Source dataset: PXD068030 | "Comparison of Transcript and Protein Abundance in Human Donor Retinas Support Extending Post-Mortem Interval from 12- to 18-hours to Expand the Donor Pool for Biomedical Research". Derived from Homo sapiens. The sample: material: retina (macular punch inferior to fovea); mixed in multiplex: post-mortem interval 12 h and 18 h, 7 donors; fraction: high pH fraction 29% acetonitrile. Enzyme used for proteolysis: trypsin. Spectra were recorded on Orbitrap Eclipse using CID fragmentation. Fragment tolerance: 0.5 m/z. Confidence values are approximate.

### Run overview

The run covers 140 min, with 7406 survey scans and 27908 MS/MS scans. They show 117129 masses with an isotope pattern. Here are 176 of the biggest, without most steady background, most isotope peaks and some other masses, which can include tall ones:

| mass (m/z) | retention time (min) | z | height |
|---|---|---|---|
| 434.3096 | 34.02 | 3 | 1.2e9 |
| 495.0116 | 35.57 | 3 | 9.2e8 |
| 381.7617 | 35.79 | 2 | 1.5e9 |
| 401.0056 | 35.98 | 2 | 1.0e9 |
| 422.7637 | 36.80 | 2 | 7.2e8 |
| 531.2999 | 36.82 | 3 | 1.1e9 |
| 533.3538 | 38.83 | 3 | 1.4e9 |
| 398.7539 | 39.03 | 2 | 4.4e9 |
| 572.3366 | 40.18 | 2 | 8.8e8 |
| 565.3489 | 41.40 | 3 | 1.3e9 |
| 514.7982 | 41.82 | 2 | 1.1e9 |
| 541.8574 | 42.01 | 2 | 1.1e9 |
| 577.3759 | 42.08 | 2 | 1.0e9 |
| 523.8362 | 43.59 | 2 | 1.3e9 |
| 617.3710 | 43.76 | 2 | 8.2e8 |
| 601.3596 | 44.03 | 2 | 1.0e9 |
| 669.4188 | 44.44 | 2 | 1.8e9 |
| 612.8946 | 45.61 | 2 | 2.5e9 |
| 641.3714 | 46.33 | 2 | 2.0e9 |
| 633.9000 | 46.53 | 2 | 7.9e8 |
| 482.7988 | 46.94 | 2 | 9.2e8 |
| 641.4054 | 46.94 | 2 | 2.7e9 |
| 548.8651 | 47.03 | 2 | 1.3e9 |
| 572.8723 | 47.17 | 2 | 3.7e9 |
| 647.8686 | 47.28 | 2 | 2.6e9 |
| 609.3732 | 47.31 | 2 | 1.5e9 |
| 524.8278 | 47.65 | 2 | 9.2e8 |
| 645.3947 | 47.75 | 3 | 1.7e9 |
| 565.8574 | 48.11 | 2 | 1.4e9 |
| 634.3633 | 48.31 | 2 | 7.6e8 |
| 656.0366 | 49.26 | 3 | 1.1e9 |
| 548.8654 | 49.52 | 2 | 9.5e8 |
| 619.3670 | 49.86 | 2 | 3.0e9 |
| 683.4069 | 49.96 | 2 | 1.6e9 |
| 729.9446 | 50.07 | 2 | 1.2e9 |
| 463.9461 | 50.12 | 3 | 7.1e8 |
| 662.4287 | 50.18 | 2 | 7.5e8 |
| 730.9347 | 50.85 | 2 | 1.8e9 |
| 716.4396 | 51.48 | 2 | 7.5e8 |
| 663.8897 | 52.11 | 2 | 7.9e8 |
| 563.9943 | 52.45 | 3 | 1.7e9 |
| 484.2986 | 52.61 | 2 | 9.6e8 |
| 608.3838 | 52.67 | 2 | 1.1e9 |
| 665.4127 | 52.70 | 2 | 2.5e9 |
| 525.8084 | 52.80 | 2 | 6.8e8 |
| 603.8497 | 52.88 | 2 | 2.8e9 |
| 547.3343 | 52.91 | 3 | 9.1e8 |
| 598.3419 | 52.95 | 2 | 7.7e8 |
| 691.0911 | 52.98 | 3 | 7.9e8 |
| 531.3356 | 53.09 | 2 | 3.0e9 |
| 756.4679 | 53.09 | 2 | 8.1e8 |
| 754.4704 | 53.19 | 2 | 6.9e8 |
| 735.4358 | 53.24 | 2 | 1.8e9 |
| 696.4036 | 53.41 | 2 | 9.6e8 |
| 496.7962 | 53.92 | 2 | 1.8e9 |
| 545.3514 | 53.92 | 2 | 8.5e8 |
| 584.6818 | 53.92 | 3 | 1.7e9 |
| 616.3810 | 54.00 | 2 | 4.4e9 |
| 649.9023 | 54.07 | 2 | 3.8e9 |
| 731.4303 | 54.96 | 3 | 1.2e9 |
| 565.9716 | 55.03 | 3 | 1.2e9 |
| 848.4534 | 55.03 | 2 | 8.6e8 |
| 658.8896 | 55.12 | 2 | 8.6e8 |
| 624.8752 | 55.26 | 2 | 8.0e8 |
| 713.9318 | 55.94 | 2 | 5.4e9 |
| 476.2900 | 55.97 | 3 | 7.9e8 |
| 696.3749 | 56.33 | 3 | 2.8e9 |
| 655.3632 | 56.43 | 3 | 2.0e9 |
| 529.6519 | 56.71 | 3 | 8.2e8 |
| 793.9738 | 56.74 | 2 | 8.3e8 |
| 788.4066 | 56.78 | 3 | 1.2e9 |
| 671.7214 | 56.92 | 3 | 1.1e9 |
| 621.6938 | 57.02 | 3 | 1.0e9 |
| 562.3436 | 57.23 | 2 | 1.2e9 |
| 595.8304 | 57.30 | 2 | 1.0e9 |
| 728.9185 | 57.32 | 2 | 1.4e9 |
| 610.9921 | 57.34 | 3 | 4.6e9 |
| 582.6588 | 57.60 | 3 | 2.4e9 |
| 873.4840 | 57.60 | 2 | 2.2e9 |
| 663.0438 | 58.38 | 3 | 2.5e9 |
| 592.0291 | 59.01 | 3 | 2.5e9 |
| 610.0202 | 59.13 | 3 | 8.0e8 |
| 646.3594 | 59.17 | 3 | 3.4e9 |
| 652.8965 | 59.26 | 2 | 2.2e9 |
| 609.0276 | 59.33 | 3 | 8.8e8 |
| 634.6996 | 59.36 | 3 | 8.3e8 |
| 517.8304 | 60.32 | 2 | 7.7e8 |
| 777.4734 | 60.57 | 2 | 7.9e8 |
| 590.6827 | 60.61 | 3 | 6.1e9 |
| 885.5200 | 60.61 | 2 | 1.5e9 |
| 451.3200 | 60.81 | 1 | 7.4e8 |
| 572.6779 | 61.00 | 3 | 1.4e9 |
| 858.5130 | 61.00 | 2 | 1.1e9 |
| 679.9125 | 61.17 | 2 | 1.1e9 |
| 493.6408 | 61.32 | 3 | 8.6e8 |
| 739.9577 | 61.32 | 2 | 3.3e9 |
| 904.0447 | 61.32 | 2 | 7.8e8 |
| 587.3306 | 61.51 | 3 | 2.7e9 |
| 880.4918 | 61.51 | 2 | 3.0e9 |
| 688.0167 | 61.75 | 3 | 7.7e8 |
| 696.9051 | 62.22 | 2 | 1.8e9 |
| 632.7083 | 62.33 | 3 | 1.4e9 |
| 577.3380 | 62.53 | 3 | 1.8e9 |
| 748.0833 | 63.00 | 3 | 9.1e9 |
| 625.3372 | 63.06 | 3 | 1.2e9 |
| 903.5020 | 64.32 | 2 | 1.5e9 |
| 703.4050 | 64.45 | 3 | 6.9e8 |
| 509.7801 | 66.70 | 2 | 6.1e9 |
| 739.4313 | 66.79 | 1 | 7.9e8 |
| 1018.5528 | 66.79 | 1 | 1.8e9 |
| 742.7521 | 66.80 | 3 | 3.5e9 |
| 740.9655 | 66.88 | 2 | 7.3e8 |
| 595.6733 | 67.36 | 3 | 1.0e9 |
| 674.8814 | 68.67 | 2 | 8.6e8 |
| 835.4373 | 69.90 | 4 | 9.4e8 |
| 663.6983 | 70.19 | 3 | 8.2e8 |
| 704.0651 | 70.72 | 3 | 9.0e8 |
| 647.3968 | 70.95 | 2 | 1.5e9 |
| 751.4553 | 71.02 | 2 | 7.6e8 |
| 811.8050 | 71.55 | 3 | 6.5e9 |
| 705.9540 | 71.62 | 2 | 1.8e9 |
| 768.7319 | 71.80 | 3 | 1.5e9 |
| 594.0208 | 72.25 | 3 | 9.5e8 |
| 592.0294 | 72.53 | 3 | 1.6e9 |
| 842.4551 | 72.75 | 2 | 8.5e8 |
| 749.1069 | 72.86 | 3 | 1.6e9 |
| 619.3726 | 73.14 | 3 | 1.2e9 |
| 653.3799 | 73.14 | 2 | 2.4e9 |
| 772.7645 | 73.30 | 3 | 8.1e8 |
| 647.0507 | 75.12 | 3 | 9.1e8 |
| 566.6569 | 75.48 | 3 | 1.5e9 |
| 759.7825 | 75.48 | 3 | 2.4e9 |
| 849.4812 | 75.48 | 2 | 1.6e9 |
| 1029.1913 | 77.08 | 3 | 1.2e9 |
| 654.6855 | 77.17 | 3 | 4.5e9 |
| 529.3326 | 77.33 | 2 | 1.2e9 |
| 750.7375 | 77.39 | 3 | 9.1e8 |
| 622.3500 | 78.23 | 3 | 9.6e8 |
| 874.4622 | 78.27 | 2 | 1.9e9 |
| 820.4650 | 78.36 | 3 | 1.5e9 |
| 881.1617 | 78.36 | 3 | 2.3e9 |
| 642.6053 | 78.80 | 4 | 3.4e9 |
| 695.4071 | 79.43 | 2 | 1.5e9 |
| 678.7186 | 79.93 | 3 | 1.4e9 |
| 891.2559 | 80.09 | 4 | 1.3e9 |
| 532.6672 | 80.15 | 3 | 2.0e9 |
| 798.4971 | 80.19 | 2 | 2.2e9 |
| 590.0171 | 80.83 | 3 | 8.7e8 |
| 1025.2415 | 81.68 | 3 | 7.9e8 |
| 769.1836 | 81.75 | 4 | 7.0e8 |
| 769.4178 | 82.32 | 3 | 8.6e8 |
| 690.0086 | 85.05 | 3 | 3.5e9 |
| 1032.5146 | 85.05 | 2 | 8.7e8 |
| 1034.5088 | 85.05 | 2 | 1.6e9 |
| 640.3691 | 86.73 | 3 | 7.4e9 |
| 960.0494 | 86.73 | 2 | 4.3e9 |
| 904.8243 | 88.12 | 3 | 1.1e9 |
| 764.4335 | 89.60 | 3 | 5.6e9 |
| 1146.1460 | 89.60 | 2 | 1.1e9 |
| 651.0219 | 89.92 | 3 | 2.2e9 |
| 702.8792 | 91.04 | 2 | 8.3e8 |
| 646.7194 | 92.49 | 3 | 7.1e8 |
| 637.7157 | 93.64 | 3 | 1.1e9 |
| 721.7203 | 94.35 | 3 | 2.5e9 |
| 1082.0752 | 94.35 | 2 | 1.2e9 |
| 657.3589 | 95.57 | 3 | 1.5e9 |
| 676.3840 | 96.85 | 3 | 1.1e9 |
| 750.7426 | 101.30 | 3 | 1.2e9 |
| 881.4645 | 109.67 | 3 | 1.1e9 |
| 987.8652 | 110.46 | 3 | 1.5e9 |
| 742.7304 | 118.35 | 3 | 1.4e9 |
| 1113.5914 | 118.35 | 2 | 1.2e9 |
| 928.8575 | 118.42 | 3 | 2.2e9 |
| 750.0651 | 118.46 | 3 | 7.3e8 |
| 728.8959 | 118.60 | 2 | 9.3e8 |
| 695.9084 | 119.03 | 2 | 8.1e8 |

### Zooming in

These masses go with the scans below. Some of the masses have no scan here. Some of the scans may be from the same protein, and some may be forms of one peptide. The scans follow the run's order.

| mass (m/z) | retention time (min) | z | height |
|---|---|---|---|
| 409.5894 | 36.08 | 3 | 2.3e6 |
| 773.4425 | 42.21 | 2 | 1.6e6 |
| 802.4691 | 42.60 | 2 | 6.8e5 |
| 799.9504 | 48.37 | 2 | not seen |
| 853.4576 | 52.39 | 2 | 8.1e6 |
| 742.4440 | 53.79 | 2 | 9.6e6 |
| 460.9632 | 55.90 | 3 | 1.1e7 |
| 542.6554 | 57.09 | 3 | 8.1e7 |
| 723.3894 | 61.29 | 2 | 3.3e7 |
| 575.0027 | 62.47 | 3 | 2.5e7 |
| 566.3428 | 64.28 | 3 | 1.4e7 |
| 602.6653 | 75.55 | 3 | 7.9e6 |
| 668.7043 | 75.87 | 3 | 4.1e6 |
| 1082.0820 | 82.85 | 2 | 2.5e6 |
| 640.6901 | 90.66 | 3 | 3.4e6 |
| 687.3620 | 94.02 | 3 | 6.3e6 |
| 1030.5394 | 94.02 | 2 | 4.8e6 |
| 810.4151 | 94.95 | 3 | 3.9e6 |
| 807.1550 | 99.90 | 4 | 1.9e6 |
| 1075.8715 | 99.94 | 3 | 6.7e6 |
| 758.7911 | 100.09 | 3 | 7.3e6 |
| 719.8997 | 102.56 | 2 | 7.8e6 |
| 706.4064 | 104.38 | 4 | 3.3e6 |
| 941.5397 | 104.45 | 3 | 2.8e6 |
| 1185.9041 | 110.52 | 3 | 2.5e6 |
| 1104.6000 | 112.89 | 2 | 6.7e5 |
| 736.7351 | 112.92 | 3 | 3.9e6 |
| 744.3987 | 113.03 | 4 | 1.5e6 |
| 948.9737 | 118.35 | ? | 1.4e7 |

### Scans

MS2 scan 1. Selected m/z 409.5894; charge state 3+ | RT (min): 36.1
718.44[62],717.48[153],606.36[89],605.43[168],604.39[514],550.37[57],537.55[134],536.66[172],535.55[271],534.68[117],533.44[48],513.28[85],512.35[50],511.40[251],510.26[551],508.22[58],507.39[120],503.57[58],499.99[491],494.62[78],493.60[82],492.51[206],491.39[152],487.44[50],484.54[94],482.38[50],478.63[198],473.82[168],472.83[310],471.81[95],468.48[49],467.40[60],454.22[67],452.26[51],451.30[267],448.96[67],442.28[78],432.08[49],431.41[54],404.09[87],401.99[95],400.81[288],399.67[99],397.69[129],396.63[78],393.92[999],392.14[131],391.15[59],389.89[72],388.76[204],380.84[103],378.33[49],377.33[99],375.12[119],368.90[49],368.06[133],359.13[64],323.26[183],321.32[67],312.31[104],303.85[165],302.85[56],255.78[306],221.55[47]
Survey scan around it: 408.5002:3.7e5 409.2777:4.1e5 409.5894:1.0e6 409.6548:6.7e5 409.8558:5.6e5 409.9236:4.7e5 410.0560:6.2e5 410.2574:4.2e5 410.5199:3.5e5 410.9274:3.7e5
Matched peaks:
510.26	y4
255.78	y4^2
491.39	b2 +[+304.2071]-SV
604.39	b3 +L
717.48	b4 +L
312.31	y5^2 or y2
511.40	y4+i
605.43	b3+i
Sequence: [+304.2071]-SVLLPTHR
Probability: 0.55
Not ruled out: something else, 0.45
Protein: RNA demethylase ALKBH5 (ALKBH5, Q6P6C2), if the peptide is right

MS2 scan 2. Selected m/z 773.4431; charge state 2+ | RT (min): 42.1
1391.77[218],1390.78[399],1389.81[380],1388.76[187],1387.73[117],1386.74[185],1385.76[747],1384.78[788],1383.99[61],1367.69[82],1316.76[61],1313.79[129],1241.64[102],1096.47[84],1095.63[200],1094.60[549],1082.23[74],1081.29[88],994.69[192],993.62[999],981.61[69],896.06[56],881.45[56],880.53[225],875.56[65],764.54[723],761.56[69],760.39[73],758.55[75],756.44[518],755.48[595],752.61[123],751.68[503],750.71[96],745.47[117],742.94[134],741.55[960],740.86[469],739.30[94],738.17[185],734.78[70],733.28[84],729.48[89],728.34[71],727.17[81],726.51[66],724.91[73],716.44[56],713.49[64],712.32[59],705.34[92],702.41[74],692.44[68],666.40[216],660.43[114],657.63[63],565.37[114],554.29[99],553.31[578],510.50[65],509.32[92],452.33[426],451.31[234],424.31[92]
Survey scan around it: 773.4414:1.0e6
Matched peaks:
451.31	y1 +K[+304.2071]
565.37	y2 +N
666.40	y3 +T
993.62	y6 +PTE
1094.60	y7 +T
452.33	b1 +[+304.2071]-F
553.31	b2 +T
880.53	b5 +PTE
981.61	b6 +T
1095.63	b7 +N
424.31	a1
764.54	parent-H2O^2
554.29	b2+i
881.45	b5+i
994.69	y6+i
1096.47	b7+i
Sequence: [+304.2071]-FTPTETNK[+304.2071]
Probability: 0.99
Protein: Complement component C9 (C9, P02748)

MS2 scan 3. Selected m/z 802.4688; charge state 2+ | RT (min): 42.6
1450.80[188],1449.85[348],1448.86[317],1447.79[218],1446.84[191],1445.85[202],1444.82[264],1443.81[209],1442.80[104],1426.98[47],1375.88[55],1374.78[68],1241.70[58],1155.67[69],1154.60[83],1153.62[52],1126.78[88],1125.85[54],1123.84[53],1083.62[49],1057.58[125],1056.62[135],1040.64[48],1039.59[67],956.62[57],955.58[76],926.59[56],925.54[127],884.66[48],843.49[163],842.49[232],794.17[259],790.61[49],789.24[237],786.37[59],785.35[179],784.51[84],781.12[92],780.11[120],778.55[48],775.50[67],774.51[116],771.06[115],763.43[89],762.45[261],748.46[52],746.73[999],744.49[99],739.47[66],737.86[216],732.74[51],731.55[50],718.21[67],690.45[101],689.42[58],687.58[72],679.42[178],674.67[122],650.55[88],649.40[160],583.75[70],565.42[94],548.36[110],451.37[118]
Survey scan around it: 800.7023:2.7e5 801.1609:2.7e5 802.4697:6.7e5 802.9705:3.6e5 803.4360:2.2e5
Matched peaks:
451.37	y1 +K[+304.2071]
565.42	y2 +N
679.42	y3 +N
842.49	y4 +Y
955.58	y5 +I
1056.62	y6 +T
548.36	b3 +[+304.2071]-GSV
649.40	b4 +T
762.45	b5 +I
925.54	b6 +Y
1153.62	b8 +NN
744.49	b5-H2O
650.55	b4+i
763.43	b5+i
843.49	y4+i
926.59	b6+i
956.62	y5+i
Sequence: [+304.2071]-GSVTIYNNK[+304.2071]
Probability: 0.99
Protein: ABC-type organic anion transporter ABCA8 (ABCA8, O94911)

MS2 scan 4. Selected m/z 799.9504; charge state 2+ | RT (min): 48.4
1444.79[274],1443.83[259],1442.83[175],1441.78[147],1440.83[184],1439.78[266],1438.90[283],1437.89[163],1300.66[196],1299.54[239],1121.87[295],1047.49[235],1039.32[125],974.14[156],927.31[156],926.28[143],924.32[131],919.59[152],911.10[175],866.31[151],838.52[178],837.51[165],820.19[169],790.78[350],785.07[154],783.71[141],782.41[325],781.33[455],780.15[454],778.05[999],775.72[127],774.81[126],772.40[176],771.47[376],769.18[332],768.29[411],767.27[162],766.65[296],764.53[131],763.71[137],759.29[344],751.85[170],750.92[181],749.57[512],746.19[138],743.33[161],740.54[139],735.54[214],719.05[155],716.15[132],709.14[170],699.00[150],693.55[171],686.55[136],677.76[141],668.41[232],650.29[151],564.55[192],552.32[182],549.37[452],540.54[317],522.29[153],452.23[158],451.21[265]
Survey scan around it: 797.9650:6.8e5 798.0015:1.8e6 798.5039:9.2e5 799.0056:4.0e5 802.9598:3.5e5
Matched peaks:
451.21	y1 +K[+304.2071]
552.32	y2 +T
768.29	y4 +TD
668.41	b3 +[+304.2071]-SLY
1047.49	b6 +YTD
650.29	b3-H2O or y3-NH3
790.78	parent-H2O^2
Sequence: [+304.2071]-SLYYTDTK[+304.2071]
Probability: 0.90
Protein: Solute carrier family 25 member 35 (SLC25A35, Q3KQZ1)

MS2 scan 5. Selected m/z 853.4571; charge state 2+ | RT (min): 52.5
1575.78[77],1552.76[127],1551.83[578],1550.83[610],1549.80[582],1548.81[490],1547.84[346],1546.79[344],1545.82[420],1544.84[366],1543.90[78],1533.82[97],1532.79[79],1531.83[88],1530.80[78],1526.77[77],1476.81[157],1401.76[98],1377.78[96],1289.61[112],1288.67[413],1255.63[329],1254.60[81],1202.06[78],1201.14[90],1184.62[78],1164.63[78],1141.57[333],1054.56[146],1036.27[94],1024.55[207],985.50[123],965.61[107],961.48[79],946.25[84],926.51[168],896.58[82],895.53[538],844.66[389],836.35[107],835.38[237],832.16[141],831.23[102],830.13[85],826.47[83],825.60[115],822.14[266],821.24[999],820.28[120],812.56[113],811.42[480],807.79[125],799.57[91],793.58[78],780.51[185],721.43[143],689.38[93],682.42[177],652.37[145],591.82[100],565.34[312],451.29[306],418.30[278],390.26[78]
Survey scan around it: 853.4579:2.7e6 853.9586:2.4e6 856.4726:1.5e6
Matched peaks:
451.29	y1 +K[+304.2071]
682.42	y3 +C[+57.0215]A
811.42	y4 +E
926.51	y5 +D
1054.56	y6 +Q
1141.57	y7 +S
1288.67	y8 +F
418.30	b1 +[+304.2071]-L
565.34	b2 +F
652.37	b3 +S
780.51	b4 +Q
895.53	b5 +D
1024.55	b6 +E
1184.62	b7 +C[+57.0215]
1255.63	b8 +A
793.58	y4-H2O
390.26	a1
844.66	parent-H2O^2
812.56	y4+i
896.58	b5+i
1289.61	y8+i
Sequence: [+304.2071]-LFSQDEC[+57.0215]AK[+304.2071]
Probability: 0.99
Protein: RNA demethylase ALKBH5 (ALKBH5, Q6P6C2)

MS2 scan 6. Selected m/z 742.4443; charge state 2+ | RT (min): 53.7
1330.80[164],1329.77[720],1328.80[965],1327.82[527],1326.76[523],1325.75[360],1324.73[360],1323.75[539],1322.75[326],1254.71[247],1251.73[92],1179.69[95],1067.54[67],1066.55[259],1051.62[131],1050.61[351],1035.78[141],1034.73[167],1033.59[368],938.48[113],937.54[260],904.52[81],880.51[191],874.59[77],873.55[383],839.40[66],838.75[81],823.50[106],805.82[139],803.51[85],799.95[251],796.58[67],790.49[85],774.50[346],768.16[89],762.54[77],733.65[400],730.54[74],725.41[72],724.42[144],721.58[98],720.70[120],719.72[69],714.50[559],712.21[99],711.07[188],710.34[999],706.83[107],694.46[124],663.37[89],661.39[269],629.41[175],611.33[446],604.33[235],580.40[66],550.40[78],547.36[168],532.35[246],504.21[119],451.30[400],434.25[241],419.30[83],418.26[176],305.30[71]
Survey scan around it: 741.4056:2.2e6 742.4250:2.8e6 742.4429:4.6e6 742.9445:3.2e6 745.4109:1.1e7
Matched peaks:
451.30	y1 +K[+304.2071]
611.33	y2 +C[+57.0215]
710.34	y3 +V
823.50	y4 +I
937.54	y5 +N
1050.61	y6 +L
434.25	b1 +[+304.2071]-E
547.36	b2 +L
661.39	b3 +N
774.50	b4 +I
873.55	b5 +V
1033.59	b6 +C[+57.0215]
733.65	parent-H2O^2
874.59	b5+i
938.48	y5+i
1034.73	b6+i
1051.62	y6+i
Sequence: [+304.2071]-ELNIVC[+57.0215]K[+304.2071]
Probability: 0.85
Not ruled out: [+304.2071]-ELNLVC[+57.0215]K[+304.2071], 0.15
Protein: Sulfite oxidase, mitochondrial (SUOX, P51687) (or a close relative)

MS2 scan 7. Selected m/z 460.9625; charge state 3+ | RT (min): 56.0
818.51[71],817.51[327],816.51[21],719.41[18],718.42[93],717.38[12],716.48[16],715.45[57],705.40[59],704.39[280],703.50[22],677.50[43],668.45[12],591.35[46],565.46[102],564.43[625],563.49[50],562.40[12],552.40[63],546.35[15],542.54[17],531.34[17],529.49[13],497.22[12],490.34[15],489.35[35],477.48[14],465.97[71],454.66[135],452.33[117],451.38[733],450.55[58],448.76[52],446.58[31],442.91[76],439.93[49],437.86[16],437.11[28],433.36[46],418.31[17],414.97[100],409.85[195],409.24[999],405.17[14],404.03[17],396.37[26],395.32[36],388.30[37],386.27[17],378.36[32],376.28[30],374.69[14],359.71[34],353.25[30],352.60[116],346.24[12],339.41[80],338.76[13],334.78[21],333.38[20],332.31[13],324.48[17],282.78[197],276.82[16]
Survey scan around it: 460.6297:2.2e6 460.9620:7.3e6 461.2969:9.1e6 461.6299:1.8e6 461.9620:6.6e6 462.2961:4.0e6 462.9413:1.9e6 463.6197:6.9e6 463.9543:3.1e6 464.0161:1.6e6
Matched peaks:
451.38	y1 +K[+304.2071]
564.43	y2 +L
282.78	y2^2
677.50	y3 +L
339.41	y3^2
591.35	b3 +[+304.2071]-GND
704.39	b4 +L
352.60	b4^2
817.51	b5 +L
409.24	b5^2
465.97	b6^2 +L
433.36	y1-H2O
452.33	y1+i
565.46	y2+i
705.40	b4+i
818.51	b5+i
Sequence: [+304.2071]-GNDLLLK[+304.2071]
Probability: 0.90
Protein: Phosphatidylserine lipase ABHD16A (ABHD16A, O95870)

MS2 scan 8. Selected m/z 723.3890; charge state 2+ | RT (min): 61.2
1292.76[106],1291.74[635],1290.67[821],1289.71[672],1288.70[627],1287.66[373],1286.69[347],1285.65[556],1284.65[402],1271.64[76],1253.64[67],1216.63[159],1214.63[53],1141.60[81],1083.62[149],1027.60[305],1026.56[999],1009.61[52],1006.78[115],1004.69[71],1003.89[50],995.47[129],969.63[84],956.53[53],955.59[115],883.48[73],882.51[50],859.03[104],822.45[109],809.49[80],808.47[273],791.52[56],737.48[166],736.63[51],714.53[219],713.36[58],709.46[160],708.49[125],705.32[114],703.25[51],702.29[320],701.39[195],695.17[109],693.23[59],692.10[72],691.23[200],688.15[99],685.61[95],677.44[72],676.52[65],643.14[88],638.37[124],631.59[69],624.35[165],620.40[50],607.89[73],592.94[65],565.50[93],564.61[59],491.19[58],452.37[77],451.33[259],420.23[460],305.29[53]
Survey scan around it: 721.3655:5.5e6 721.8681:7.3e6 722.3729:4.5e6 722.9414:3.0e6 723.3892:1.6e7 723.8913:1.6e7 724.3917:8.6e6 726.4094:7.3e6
Matched peaks:
491.19	y4
638.37	y5 +F
822.45	y7 +LA
969.63	y8 +F
1026.56	y9 +G
420.23	b1 +[+304.2071]-D
624.35	b3 +GF
737.48	b4 +L
808.47	b5 +A
955.59	b6 +F
1083.62	b7 +Q
1271.64	b9 +TS
620.40	y5-H2O
1009.61	y9-NH3
1253.64	b9-H2O
709.46	y6 or a4
714.53	parent-H2O^2
809.49	b5+i
956.53	b6+i
1027.60	y9+i
Sequence: [+304.2071]-DGFLAFQTSR
Probability: 0.99
Protein: Trafficking protein particle complex subunit 1 (TRAPPC1, Q9Y5R8)

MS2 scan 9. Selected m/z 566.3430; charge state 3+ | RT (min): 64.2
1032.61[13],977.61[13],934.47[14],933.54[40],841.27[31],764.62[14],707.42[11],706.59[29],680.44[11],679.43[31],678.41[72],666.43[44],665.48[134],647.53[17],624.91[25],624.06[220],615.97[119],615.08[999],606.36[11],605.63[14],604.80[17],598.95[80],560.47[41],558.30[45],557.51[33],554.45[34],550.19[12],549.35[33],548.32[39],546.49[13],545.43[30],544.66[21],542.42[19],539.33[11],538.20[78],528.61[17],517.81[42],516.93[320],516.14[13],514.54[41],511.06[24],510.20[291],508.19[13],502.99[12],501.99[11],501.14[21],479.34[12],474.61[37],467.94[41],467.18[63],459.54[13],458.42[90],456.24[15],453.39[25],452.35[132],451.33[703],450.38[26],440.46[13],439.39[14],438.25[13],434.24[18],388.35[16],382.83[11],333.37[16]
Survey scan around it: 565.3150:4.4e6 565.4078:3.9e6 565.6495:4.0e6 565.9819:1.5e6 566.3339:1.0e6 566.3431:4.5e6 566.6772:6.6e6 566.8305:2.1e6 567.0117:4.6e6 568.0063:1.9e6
Matched peaks:
451.33	y1 +K[+304.2071]
665.48	y3 +TI
510.20	y7^2
678.41	b3 +[+304.2071]-EPF
933.54	b6 +PSA
516.93	b7^2 +V
624.06	b9^2 +TI
458.42	b6-H2O^2
615.08	b9-H2O^2
560.47	parent-H2O^3
452.35	y1+i
666.43	y3+i
679.43	b3+i
934.47	b6+i
Sequence: [+304.2071]-EPFPSAVTIK[+304.2071]
Probability: 0.98
Protein: Voltage-dependent calcium channel subunit alpha-2/delta-1 (CACNA2D1, P54289)

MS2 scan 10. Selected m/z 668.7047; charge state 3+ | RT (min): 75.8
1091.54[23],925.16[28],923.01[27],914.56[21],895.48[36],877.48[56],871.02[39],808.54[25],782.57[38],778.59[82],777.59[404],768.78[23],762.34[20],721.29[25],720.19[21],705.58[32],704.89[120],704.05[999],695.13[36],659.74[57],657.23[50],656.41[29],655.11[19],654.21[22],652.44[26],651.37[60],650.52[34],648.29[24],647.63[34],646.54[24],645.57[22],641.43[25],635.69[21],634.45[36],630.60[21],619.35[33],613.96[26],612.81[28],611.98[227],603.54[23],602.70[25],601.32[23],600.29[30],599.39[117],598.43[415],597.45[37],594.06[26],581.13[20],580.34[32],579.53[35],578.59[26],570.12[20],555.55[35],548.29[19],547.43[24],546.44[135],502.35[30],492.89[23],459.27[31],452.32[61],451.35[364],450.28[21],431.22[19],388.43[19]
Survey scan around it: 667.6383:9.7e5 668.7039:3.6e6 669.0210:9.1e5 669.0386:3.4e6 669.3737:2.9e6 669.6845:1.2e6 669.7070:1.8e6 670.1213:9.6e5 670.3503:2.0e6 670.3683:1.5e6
Matched peaks:
451.35	y1 +K[+304.2071]
598.43	y2 +F
782.57	y4 +LA
634.45	b3 +[+304.2071]-DVN[+0.9840]
808.54	b5 +SS
895.48	b6 +S
1091.54	b8 +PV
546.44	b8^2
611.98	b9^2 +M
704.05	b11^2 +LA
777.59	b12^2 +F
877.48	b6-H2O
452.32	y1+i
599.39	y2+i
Sequence: [+304.2071]-DVN[+0.9840]SSSPVMLAFK[+304.2071]
Probability: 0.95
Protein: Translin-associated protein X (TSNAX, Q99598)

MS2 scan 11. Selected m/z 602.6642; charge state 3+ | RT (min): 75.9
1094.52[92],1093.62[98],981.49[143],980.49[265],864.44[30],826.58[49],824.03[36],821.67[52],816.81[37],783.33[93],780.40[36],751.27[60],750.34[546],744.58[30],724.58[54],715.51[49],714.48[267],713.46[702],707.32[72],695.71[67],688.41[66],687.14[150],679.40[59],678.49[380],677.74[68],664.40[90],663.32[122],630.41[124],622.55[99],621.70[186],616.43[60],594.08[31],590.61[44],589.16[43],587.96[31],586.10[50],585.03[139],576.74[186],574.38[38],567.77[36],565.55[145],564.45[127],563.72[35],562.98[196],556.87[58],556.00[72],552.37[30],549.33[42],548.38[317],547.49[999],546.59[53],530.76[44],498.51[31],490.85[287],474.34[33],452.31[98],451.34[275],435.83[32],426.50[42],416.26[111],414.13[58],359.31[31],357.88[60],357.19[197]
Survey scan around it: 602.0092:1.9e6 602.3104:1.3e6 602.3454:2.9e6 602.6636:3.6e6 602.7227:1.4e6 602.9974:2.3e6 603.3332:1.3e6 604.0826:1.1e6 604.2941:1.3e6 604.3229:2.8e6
Matched peaks:
359.31	y3 +AIR
416.26	y4 +G
616.43	y6 +SI
713.46	y7 +P
357.19	y7^2
826.58	y8 +I
688.41	b3 +[+304.2071]-GYY
980.49	b5 +YE
490.85	b5^2
1093.62	b6 +I
547.49	b6^2
724.58	b10^2
630.41	b8-H2O^2
687.14	b9-H2O^2
714.48	y7+i
981.49	b5+i
Sequence: [+304.2071]-GYYYEIPSIGAIR
Probability: 0.99
Protein: Voltage-dependent calcium channel subunit alpha-2/delta-1 (CACNA2D1, P54289)

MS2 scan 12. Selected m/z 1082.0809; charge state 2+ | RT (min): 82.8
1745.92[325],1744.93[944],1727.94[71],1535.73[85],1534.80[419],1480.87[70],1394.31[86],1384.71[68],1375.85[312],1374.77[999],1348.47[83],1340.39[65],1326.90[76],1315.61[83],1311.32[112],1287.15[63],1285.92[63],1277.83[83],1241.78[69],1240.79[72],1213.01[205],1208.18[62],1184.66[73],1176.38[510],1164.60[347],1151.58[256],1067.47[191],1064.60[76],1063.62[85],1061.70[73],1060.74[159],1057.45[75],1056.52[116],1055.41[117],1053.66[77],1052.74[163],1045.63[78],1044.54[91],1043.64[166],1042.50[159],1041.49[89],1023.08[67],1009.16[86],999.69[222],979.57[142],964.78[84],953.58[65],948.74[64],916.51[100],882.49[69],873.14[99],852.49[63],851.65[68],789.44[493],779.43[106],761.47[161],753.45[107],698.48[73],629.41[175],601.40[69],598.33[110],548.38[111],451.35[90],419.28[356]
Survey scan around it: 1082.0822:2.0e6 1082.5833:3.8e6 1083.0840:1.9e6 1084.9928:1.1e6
Matched peaks:
779.43	y6
979.57	y8 +TV
1164.60	y10 +GQ
1277.83	y11 +L
1374.77	y12 +P
1534.80	y13 +C[+57.0215]
1744.93	y15 +PL
873.14	y15^2
419.28	b1 +[+304.2071]-N
629.41	b3 +PL
789.44	b4 +C[+57.0215]
999.69	b6 +PL
1184.66	b8 +GQ
1384.71	b10 +TV
1727.94	y15-NH3
601.40	a3
761.47	a4
1375.85	y12+i
1535.73	y13+i
1745.92	y15+i
Sequence: [+304.2071]-NPLC[+57.0215]PLGQTVQSELFR
Probability: 0.99
Protein: Trafficking protein particle complex subunit 1 (TRAPPC1, Q9Y5R8)

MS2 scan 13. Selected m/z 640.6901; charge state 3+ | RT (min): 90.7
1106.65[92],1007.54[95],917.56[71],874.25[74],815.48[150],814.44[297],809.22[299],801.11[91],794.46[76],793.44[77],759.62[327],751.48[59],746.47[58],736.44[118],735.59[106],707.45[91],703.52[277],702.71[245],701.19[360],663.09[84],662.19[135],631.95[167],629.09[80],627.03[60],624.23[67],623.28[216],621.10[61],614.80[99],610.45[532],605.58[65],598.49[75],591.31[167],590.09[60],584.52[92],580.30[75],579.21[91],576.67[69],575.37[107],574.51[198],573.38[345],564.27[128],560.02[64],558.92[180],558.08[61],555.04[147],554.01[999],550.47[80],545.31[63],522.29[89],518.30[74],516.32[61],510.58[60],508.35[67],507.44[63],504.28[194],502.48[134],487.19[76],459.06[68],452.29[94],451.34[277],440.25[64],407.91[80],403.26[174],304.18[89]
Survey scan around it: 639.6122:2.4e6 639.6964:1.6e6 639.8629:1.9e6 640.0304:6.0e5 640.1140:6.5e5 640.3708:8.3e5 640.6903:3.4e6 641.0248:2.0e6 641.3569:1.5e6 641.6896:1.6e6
Matched peaks:
304.18	y2 +ER
403.26	y3 +V
516.32	y4 +L
573.38	y5 +G
701.19	y6 +Q
814.44	y7 +I
407.91	y7^2
579.21	y10^2 +DQV
1007.54	b6
1106.65	b7 +V
554.01	b7^2
610.45	b8^2 +I
759.62	b11^2 +QGL
809.22	b12^2 +V
746.47	b4-H2O
736.44	a4
815.48	y7+i
Sequence: [+304.2071]-LSQMDQVIQGLVER
Probability: 0.99
Protein: GPI ethanolamine phosphate transferase 3, catalytic subunit (PIGO, Q8TEQ8)

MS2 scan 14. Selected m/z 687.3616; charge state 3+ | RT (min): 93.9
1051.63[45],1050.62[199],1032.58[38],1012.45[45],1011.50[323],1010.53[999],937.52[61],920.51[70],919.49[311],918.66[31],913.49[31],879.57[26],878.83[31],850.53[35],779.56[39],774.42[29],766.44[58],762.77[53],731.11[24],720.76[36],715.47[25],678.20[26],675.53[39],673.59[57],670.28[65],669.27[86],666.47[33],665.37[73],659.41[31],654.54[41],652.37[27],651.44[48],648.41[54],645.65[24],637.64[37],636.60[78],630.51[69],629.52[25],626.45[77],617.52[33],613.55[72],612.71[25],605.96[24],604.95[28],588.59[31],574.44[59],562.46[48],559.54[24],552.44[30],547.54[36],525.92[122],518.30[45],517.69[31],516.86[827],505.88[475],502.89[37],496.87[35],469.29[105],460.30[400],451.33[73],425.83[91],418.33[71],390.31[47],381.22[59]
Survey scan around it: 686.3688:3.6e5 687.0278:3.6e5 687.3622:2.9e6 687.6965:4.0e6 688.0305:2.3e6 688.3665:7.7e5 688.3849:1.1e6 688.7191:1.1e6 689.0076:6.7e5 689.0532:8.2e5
Matched peaks:
518.30	y4
665.37	y5 +F
766.44	y6 +T
913.49	y7 +F
1010.53	y8 +P
505.88	y8^2
850.53	b5
425.83	b5^2
937.52	b6 +S
469.29	b6^2
1050.62	b7 +L
525.92	b7^2
919.49	b6-H2O
516.86	b7-H2O^2
666.47	y5+i
920.51	b6-H2O+i
1011.50	y8+i
1051.63	b7+i
Sequence: [+304.2071]-ELTMASLPFTFDVER
Probability: 0.99
Protein: 5'-3' exoribonuclease 2 (XRN2, Q9H0D6)

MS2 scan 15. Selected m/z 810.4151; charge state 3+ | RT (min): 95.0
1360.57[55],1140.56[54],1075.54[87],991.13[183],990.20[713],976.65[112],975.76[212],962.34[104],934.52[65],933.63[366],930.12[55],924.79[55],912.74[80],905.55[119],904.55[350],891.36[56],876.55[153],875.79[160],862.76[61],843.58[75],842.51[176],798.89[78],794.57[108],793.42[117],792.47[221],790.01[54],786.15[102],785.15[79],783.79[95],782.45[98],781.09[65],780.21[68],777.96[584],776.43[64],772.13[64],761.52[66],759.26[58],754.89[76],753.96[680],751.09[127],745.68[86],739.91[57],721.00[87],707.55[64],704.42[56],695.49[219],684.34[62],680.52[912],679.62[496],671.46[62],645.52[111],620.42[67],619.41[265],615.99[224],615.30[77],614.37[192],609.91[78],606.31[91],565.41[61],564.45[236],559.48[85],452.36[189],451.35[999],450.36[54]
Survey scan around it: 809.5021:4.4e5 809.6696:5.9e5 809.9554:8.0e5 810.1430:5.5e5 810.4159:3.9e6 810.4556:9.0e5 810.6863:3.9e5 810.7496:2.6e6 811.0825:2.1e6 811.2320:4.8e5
Matched peaks:
451.35	y1 +K[+304.2071]
564.45	y2 +I
679.62	y3 +D
842.51	y4 +Y
1140.56	y6 +C[+47.9847]F
606.31	y7^2 +A
962.34	y14^2
619.41	b3 +[+304.2071]-SNI
904.55	b5 +WV
609.91	b9^2
645.52	b10^2 +A
721.00	b11^2 +C[+47.9847]
875.79	b13^2 +FY
933.63	b14^2 +D
990.20	b15^2 +I
452.36	y1+i
620.42	b3+i
843.58	y4+i
905.55	b5+i
Sequence: [+304.2071]-SNIWVAGDAAC[+47.9847]FYDIK[+304.2071]
Probability: 0.90
Protein: Apoptosis-inducing factor 1, mitochondrial (AIFM1, O95831)

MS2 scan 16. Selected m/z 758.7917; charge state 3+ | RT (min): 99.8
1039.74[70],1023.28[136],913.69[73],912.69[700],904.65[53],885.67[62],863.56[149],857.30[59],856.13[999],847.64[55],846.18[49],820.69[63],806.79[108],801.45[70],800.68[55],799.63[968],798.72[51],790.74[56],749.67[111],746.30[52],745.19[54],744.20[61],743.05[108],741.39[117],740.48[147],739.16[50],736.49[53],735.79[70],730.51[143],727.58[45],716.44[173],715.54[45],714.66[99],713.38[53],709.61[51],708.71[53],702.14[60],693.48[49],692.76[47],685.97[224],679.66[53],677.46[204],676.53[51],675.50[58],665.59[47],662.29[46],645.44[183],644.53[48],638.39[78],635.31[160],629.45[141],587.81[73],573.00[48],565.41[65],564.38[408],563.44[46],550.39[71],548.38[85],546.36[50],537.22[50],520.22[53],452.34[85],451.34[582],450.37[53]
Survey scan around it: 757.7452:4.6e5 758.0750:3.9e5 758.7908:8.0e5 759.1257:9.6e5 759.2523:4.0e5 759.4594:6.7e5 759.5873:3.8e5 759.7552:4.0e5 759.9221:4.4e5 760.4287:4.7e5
Matched peaks:
451.34	y1 +K[+304.2071]
564.38	y2 +L
677.46	y3 +L
904.65	y5 +NL
675.50	b4
629.45	b9^2
799.63	b12^2 +INL
856.13	b13^2 +L
912.69	b14^2 +L
548.38	a3
685.97	b10^2 or y9-H2O^2
743.05	b11^2 or y10-H2O^2
452.34	y1+i
565.41	y2+i
Sequence: [+304.2071]-AAEVPNEELINLLLK[+304.2071]
Probability: 0.99
Protein: Intermembrane lipid transfer protein VPS13C (VPS13C, Q709C8)

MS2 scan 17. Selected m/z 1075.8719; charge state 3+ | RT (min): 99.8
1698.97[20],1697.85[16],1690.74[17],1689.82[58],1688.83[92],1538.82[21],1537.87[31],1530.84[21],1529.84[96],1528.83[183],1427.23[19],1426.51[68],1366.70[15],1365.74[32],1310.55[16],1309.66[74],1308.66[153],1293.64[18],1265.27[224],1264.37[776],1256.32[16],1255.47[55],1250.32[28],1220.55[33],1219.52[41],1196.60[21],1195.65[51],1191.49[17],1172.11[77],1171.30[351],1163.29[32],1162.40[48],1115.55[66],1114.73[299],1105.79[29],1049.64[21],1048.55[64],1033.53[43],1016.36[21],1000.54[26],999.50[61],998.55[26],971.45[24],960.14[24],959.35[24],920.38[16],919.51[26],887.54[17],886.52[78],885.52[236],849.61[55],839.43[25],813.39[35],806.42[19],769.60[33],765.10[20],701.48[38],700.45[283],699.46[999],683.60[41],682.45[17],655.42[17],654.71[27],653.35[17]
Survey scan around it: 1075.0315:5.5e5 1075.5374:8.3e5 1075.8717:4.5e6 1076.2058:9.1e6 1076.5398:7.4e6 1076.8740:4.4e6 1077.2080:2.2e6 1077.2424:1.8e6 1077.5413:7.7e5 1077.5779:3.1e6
Matched peaks:
699.46	y6
885.52	y7 +W
998.55	y8 +L
1537.87	y13
769.60	y13^2
1697.85	y14 +C[+57.0215]
849.61	y14^2
806.42	b7
919.51	b8 +L
1048.55	b9 +E
1195.65	b10 +F
1308.66	b11 +L
1365.74	b12 +G
1528.83	b13 +Y
765.10	b13^2
1688.83	b14 +C[+57.0215]
1114.73	b19^2
1171.30	b20^2 +L
1264.37	b21^2 +W
700.45	y6+i
886.52	y7+i
920.38	b8+i
1049.64	b9+i
1196.60	b10+i
1309.66	b11+i
1366.70	b12+i
1529.84	b13+i
1538.82	y13+i
1689.82	b14+i
1698.97	y14+i
Sequence: [+304.2071]-GSGGGDALEFLGYC[+57.0215]PQENALWPNLTVR
Probability: 0.90
Protein: ABC-type organic anion transporter ABCA8 (ABCA8, O94911)

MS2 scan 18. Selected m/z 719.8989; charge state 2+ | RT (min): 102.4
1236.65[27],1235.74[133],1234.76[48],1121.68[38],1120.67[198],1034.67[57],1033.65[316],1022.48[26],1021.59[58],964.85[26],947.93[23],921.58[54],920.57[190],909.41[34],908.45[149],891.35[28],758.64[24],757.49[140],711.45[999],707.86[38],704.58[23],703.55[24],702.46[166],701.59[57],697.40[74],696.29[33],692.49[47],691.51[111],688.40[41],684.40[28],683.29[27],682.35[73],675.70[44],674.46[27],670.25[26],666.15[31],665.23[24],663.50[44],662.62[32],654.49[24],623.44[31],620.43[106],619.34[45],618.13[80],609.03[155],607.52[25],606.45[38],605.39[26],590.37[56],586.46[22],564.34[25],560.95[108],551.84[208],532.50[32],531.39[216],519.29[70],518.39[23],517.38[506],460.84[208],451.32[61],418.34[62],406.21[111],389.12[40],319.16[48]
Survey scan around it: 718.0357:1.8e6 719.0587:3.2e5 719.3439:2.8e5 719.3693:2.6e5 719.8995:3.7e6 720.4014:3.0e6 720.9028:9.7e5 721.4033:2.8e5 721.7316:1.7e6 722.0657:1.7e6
Matched peaks:
319.16	y2 +NW
406.21	y3 +S
519.29	y4 +L
682.35	y5 +Y
908.45	y7 +PE
1021.59	y8 +L
418.34	b1 +[+304.2071]-I
531.39	b2 +L
757.49	b4 +PE
920.57	b5 +Y
1033.65	b6 +L
1120.67	b7 +S
1234.76	b8 +N
389.12	y3-NH3
665.23	y5-NH3
891.35	y7-NH3
532.50	b2+i
683.29	y5+i
758.64	b4+i
909.41	y7+i
921.58	b5+i
1022.48	y8+i
1034.67	b6+i
1121.68	b7+i
Sequence: [+304.2071]-ILPEYLSNW
Probability: 0.99
Protein: Apoptosis-inducing factor 1, mitochondrial (AIFM1, O95831)

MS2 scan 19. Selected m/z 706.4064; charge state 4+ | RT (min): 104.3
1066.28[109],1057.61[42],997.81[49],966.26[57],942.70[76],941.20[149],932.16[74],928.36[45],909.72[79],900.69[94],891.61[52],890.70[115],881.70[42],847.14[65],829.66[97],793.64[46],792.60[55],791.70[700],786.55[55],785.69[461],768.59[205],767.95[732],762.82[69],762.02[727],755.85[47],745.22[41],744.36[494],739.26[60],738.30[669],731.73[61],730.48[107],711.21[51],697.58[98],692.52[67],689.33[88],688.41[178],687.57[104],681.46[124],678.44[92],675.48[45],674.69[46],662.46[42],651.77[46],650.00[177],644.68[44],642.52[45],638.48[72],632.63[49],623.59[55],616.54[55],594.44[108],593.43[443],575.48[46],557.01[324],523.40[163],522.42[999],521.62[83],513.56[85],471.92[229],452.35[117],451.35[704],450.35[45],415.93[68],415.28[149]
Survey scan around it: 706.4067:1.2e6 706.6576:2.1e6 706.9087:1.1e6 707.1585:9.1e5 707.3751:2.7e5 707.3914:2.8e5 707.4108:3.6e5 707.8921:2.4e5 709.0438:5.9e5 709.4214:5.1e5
Matched peaks:
451.35	y1 +K[+304.2071]
522.42	y2 +A
593.43	y3 +A
692.52	y4 +V
847.14	y13^2
890.70	y14^2 +S
941.20	y15^2 +T
997.81	y16^2 +L
616.54	b3 +[+304.2071]-VLV
730.48	b4 +N
829.66	b5 +V
942.70	b6 +L
687.57	b10^2
738.30	b11^2 +T
909.72	b14^2 +EDV
966.26	b15^2 +L
1066.28	b17^2 +EA
678.44	b10-H2O^2
900.69	b14-H2O^2
452.35	y1+i
523.40	y2+i
594.44	y3+i
Sequence: [+304.2071]-VLVNVLTSDQTEDVLEAVAAK[+304.2071]
Probability: 0.99
Protein: Sorting nexin-17 (SNX17, Q15036)

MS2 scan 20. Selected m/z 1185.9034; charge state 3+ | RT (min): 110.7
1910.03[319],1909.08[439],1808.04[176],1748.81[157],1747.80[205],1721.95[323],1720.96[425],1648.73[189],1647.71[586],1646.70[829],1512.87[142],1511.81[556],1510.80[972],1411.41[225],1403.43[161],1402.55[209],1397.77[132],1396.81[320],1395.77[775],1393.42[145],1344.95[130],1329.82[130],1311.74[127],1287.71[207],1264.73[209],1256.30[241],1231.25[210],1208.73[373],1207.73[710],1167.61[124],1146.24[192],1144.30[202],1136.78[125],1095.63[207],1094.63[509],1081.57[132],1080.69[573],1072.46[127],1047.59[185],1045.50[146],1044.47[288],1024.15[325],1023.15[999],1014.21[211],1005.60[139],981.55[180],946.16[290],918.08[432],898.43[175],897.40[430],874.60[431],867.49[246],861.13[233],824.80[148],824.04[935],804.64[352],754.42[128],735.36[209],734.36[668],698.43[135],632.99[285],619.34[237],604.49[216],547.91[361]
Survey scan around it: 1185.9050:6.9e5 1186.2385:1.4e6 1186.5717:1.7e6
Matched peaks:
619.34	y5
734.36	y6 +N[+0.9840]
897.40	y7 +Y
1044.47	y8 +F
1402.55	y11 +DNE
1646.70	y13 +PF
824.04	y13^2
1747.80	y14 +T
874.60	y14^2
918.08	y15^2 +S
1023.15	y17^2 +PL
1080.69	y18^2 +D
1146.24	y19^2 +M
1231.25	y21^2 +LG
1344.95	y23^2 +NI
754.42	b5
867.49	b6 +I
981.55	b7 +N
1094.63	b8 +I
1207.73	b9 +L
604.49	b9^2
1264.73	b10 +G
632.99	b10^2
1395.77	b11 +M
698.43	b11^2
1510.80	b12 +D
1720.96	b14 +PL
861.13	b14^2
1808.04	b15 +S
1909.08	b16 +T
1256.30	b21^2
1329.82	b22^2 +F
1411.41	b23^2 +Y
1014.21	y17-H2O^2
946.16	b16-H2O^2
1287.71	y22^2 or y10
735.36	y6+i
898.43	y7+i
1045.50	y8+i
1095.63	b8+i
1208.73	b9+i
1396.81	b11+i
1403.43	y11+i
1511.81	b12+i
1647.71	y13+i
1721.95	b14+i
1748.81	y14+i
1910.03	b16+i
Sequence: [+304.2071]-TAGYGINILGMDPLSTPFDNEFYN[+0.9840]GLC[+57.0215]NR at M+1
Probability: 0.85
Not ruled out: [+304.2071]-TAGYGINILGMDPLSTPFDNEFYNGLC[+57.0215]N[+0.9840]R at M+1, 0.05
Protein: Complement component C9 (C9, P02748)

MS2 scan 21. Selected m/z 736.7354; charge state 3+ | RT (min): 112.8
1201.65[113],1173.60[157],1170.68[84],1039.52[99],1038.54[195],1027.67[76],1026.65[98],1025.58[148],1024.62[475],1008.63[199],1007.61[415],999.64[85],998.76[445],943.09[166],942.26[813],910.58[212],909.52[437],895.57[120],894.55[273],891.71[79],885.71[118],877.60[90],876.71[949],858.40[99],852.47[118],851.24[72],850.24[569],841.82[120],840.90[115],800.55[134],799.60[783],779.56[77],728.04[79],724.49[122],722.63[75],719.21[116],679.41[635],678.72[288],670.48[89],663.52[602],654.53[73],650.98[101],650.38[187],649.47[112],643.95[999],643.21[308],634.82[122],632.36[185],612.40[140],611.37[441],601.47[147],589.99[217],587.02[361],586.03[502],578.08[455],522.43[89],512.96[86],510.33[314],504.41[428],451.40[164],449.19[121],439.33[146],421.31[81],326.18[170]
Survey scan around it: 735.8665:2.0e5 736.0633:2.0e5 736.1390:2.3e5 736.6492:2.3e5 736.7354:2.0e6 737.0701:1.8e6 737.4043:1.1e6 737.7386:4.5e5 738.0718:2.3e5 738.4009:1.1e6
Matched peaks:
326.18	y3 +LGH
439.33	y4 +I
510.33	y5 +A
611.37	y6 +T
724.49	y7 +I
852.47	y8 +Q
909.52	y9 +G
1038.54	y10 +E
1201.65	y11 +Y
601.47	y11^2
632.36	b3 +[+304.2071]-DLV
779.56	b4 +F
894.55	b5 +D
1007.61	b6 +I
1170.68	b7 +Y
650.38	b8^2 +E
799.60	b11^2 +GQI
850.24	b12^2 +T
885.71	b13^2 +A
942.26	b14^2 +I
998.76	b15^2 +L
421.31	y4-H2O
876.71	b13-H2O^2
612.40	y6+i
895.57	b5+i
910.58	y9+i
1008.63	b6+i
1039.52	y10+i
Sequence: [+304.2071]-DLVFDIYEGQITAILGH
Probability: 0.99
Protein: ABC-type organic anion transporter ABCA8 (ABCA8, O94911)

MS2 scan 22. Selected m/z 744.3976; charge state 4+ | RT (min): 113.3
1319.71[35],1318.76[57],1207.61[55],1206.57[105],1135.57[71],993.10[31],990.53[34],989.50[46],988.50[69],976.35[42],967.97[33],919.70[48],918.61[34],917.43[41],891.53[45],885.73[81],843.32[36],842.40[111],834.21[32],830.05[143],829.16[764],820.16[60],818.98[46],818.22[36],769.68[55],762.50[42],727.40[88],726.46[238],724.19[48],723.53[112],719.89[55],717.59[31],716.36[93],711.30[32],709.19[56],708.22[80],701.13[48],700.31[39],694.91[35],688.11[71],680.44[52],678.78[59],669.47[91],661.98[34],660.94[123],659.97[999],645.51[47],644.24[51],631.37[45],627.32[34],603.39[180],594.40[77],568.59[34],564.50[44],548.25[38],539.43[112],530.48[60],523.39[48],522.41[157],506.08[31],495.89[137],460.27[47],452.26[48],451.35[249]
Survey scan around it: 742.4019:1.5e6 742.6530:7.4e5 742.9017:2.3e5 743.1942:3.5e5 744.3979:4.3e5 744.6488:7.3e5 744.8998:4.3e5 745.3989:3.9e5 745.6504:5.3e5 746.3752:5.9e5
Matched peaks:
451.35	y1 +K[+304.2071]
522.41	y2 +A
669.47	y3 +F
829.16	y12^2
885.73	y13^2 +L
993.10	y15^2 +SQ
1206.57	y19^2
495.89	b6^2
539.43	b7^2 +S
603.39	b8^2 +Q
1318.76	b9 +L
659.97	b9^2
452.26	y1+i
523.39	y2+i
1319.71	b9+i
Sequence: [+304.2071]-EEIQDASQLPPAFDLFEAFAK[+304.2071]
Probability: 0.90
Protein: Histone-lysine N-methyltransferase SMYD3 (SMYD3, Q9H7B4)

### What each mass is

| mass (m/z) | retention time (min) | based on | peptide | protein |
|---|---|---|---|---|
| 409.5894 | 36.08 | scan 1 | [+304.2071]-SVLLPTHR (uncertain) | ALKBH5, if the peptide is right |
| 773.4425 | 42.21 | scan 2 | [+304.2071]-FTPTETNK[+304.2071] | C9 |
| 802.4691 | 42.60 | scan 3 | [+304.2071]-GSVTIYNNK[+304.2071] | ABCA8 |
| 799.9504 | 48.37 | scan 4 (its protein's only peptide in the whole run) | [+304.2071]-SLYYTDTK[+304.2071] | SLC25A35 (rests on one peptide) |
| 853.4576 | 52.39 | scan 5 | [+304.2071]-LFSQDEC[+57.0215]AK[+304.2071] | ALKBH5 |
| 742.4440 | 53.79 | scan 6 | [+304.2071]-ELNIVC[+57.0215]K[+304.2071] | SUOX (or a close relative) |
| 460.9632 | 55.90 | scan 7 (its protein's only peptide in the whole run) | [+304.2071]-GNDLLLK[+304.2071] | ABHD16A (rests on one peptide) |
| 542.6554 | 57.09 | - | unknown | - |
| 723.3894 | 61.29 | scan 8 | [+304.2071]-DGFLAFQTSR | TRAPPC1 |
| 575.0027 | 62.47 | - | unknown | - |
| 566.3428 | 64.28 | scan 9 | [+304.2071]-EPFPSAVTIK[+304.2071] | CACNA2D1 |
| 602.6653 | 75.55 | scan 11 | [+304.2071]-GYYYEIPSIGAIR | CACNA2D1 |
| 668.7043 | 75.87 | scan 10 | [+304.2071]-DVN[+0.9840]SSSPVMLAFK[+304.2071] | TSNAX |
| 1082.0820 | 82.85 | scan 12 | [+304.2071]-NPLC[+57.0215]PLGQTVQSELFR | TRAPPC1 |
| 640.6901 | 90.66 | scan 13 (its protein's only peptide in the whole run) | [+304.2071]-LSQMDQVIQGLVER | PIGO (rests on one peptide) |
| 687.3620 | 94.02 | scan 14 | [+304.2071]-ELTMASLPFTFDVER | XRN2 |
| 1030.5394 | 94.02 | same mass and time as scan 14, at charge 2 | [+304.2071]-ELTMASLPFTFDVER | XRN2 |
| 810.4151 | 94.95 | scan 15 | [+304.2071]-SNIWVAGDAAC[+47.9847]FYDIK[+304.2071] | AIFM1 |
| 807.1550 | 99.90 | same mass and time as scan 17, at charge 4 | [+304.2071]-GSGGGDALEFLGYC[+57.0215]PQENALWPNLTVR | ABCA8 |
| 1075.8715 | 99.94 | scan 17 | [+304.2071]-GSGGGDALEFLGYC[+57.0215]PQENALWPNLTVR | ABCA8 |
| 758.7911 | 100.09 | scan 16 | [+304.2071]-AAEVPNEELINLLLK[+304.2071] | VPS13C |
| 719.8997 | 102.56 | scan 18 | [+304.2071]-ILPEYLSNW | AIFM1 |
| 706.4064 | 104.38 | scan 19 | [+304.2071]-VLVNVLTSDQTEDVLEAVAAK[+304.2071] | SNX17 |
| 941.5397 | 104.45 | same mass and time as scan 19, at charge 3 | [+304.2071]-VLVNVLTSDQTEDVLEAVAAK[+304.2071] | SNX17 |
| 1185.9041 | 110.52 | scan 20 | [+304.2071]-TAGYGINILGMDPLSTPFDNEFYN[+0.9840]GLC[+57.0215]NR at M+1 | C9 |
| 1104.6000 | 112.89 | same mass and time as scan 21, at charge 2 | [+304.2071]-DLVFDIYEGQITAILGH | ABCA8 |
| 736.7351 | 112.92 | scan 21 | [+304.2071]-DLVFDIYEGQITAILGH | ABCA8 |
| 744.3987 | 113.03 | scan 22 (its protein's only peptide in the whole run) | [+304.2071]-EEIQDASQLPPAFDLFEAFAK[+304.2071] | SMYD3 (rests on one peptide) |
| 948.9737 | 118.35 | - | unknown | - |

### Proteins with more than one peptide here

- Scans 2 and 20: 2 peptides of Complement component C9 (C9, P02748). These scans cover residues 155-183 and 243-250 of its 559 residues.
- Scans 3, 17 and 21: 3 peptides of ABC-type organic anion transporter ABCA8 (ABCA8, O94911). These scans cover residues 501-517, 538-546 and 1351-1377 of its 1621 residues.
- Scans 8 and 12: 2 peptides of Trafficking protein particle complex subunit 1 (TRAPPC1, Q9Y5R8). These scans cover residues 59-68 and 112-127 of its 145 residues.
- Scans 9 and 11: 2 peptides of Voltage-dependent calcium channel subunit alpha-2/delta-1 (CACNA2D1, P54289). These scans cover residues 25-34 and 408-420 of its 1103 residues.
- Scans 15 and 18: 2 peptides of Apoptosis-inducing factor 1, mitochondrial (AIFM1, O95831). These scans cover residues 343-351 and 431-446 of its 613 residues.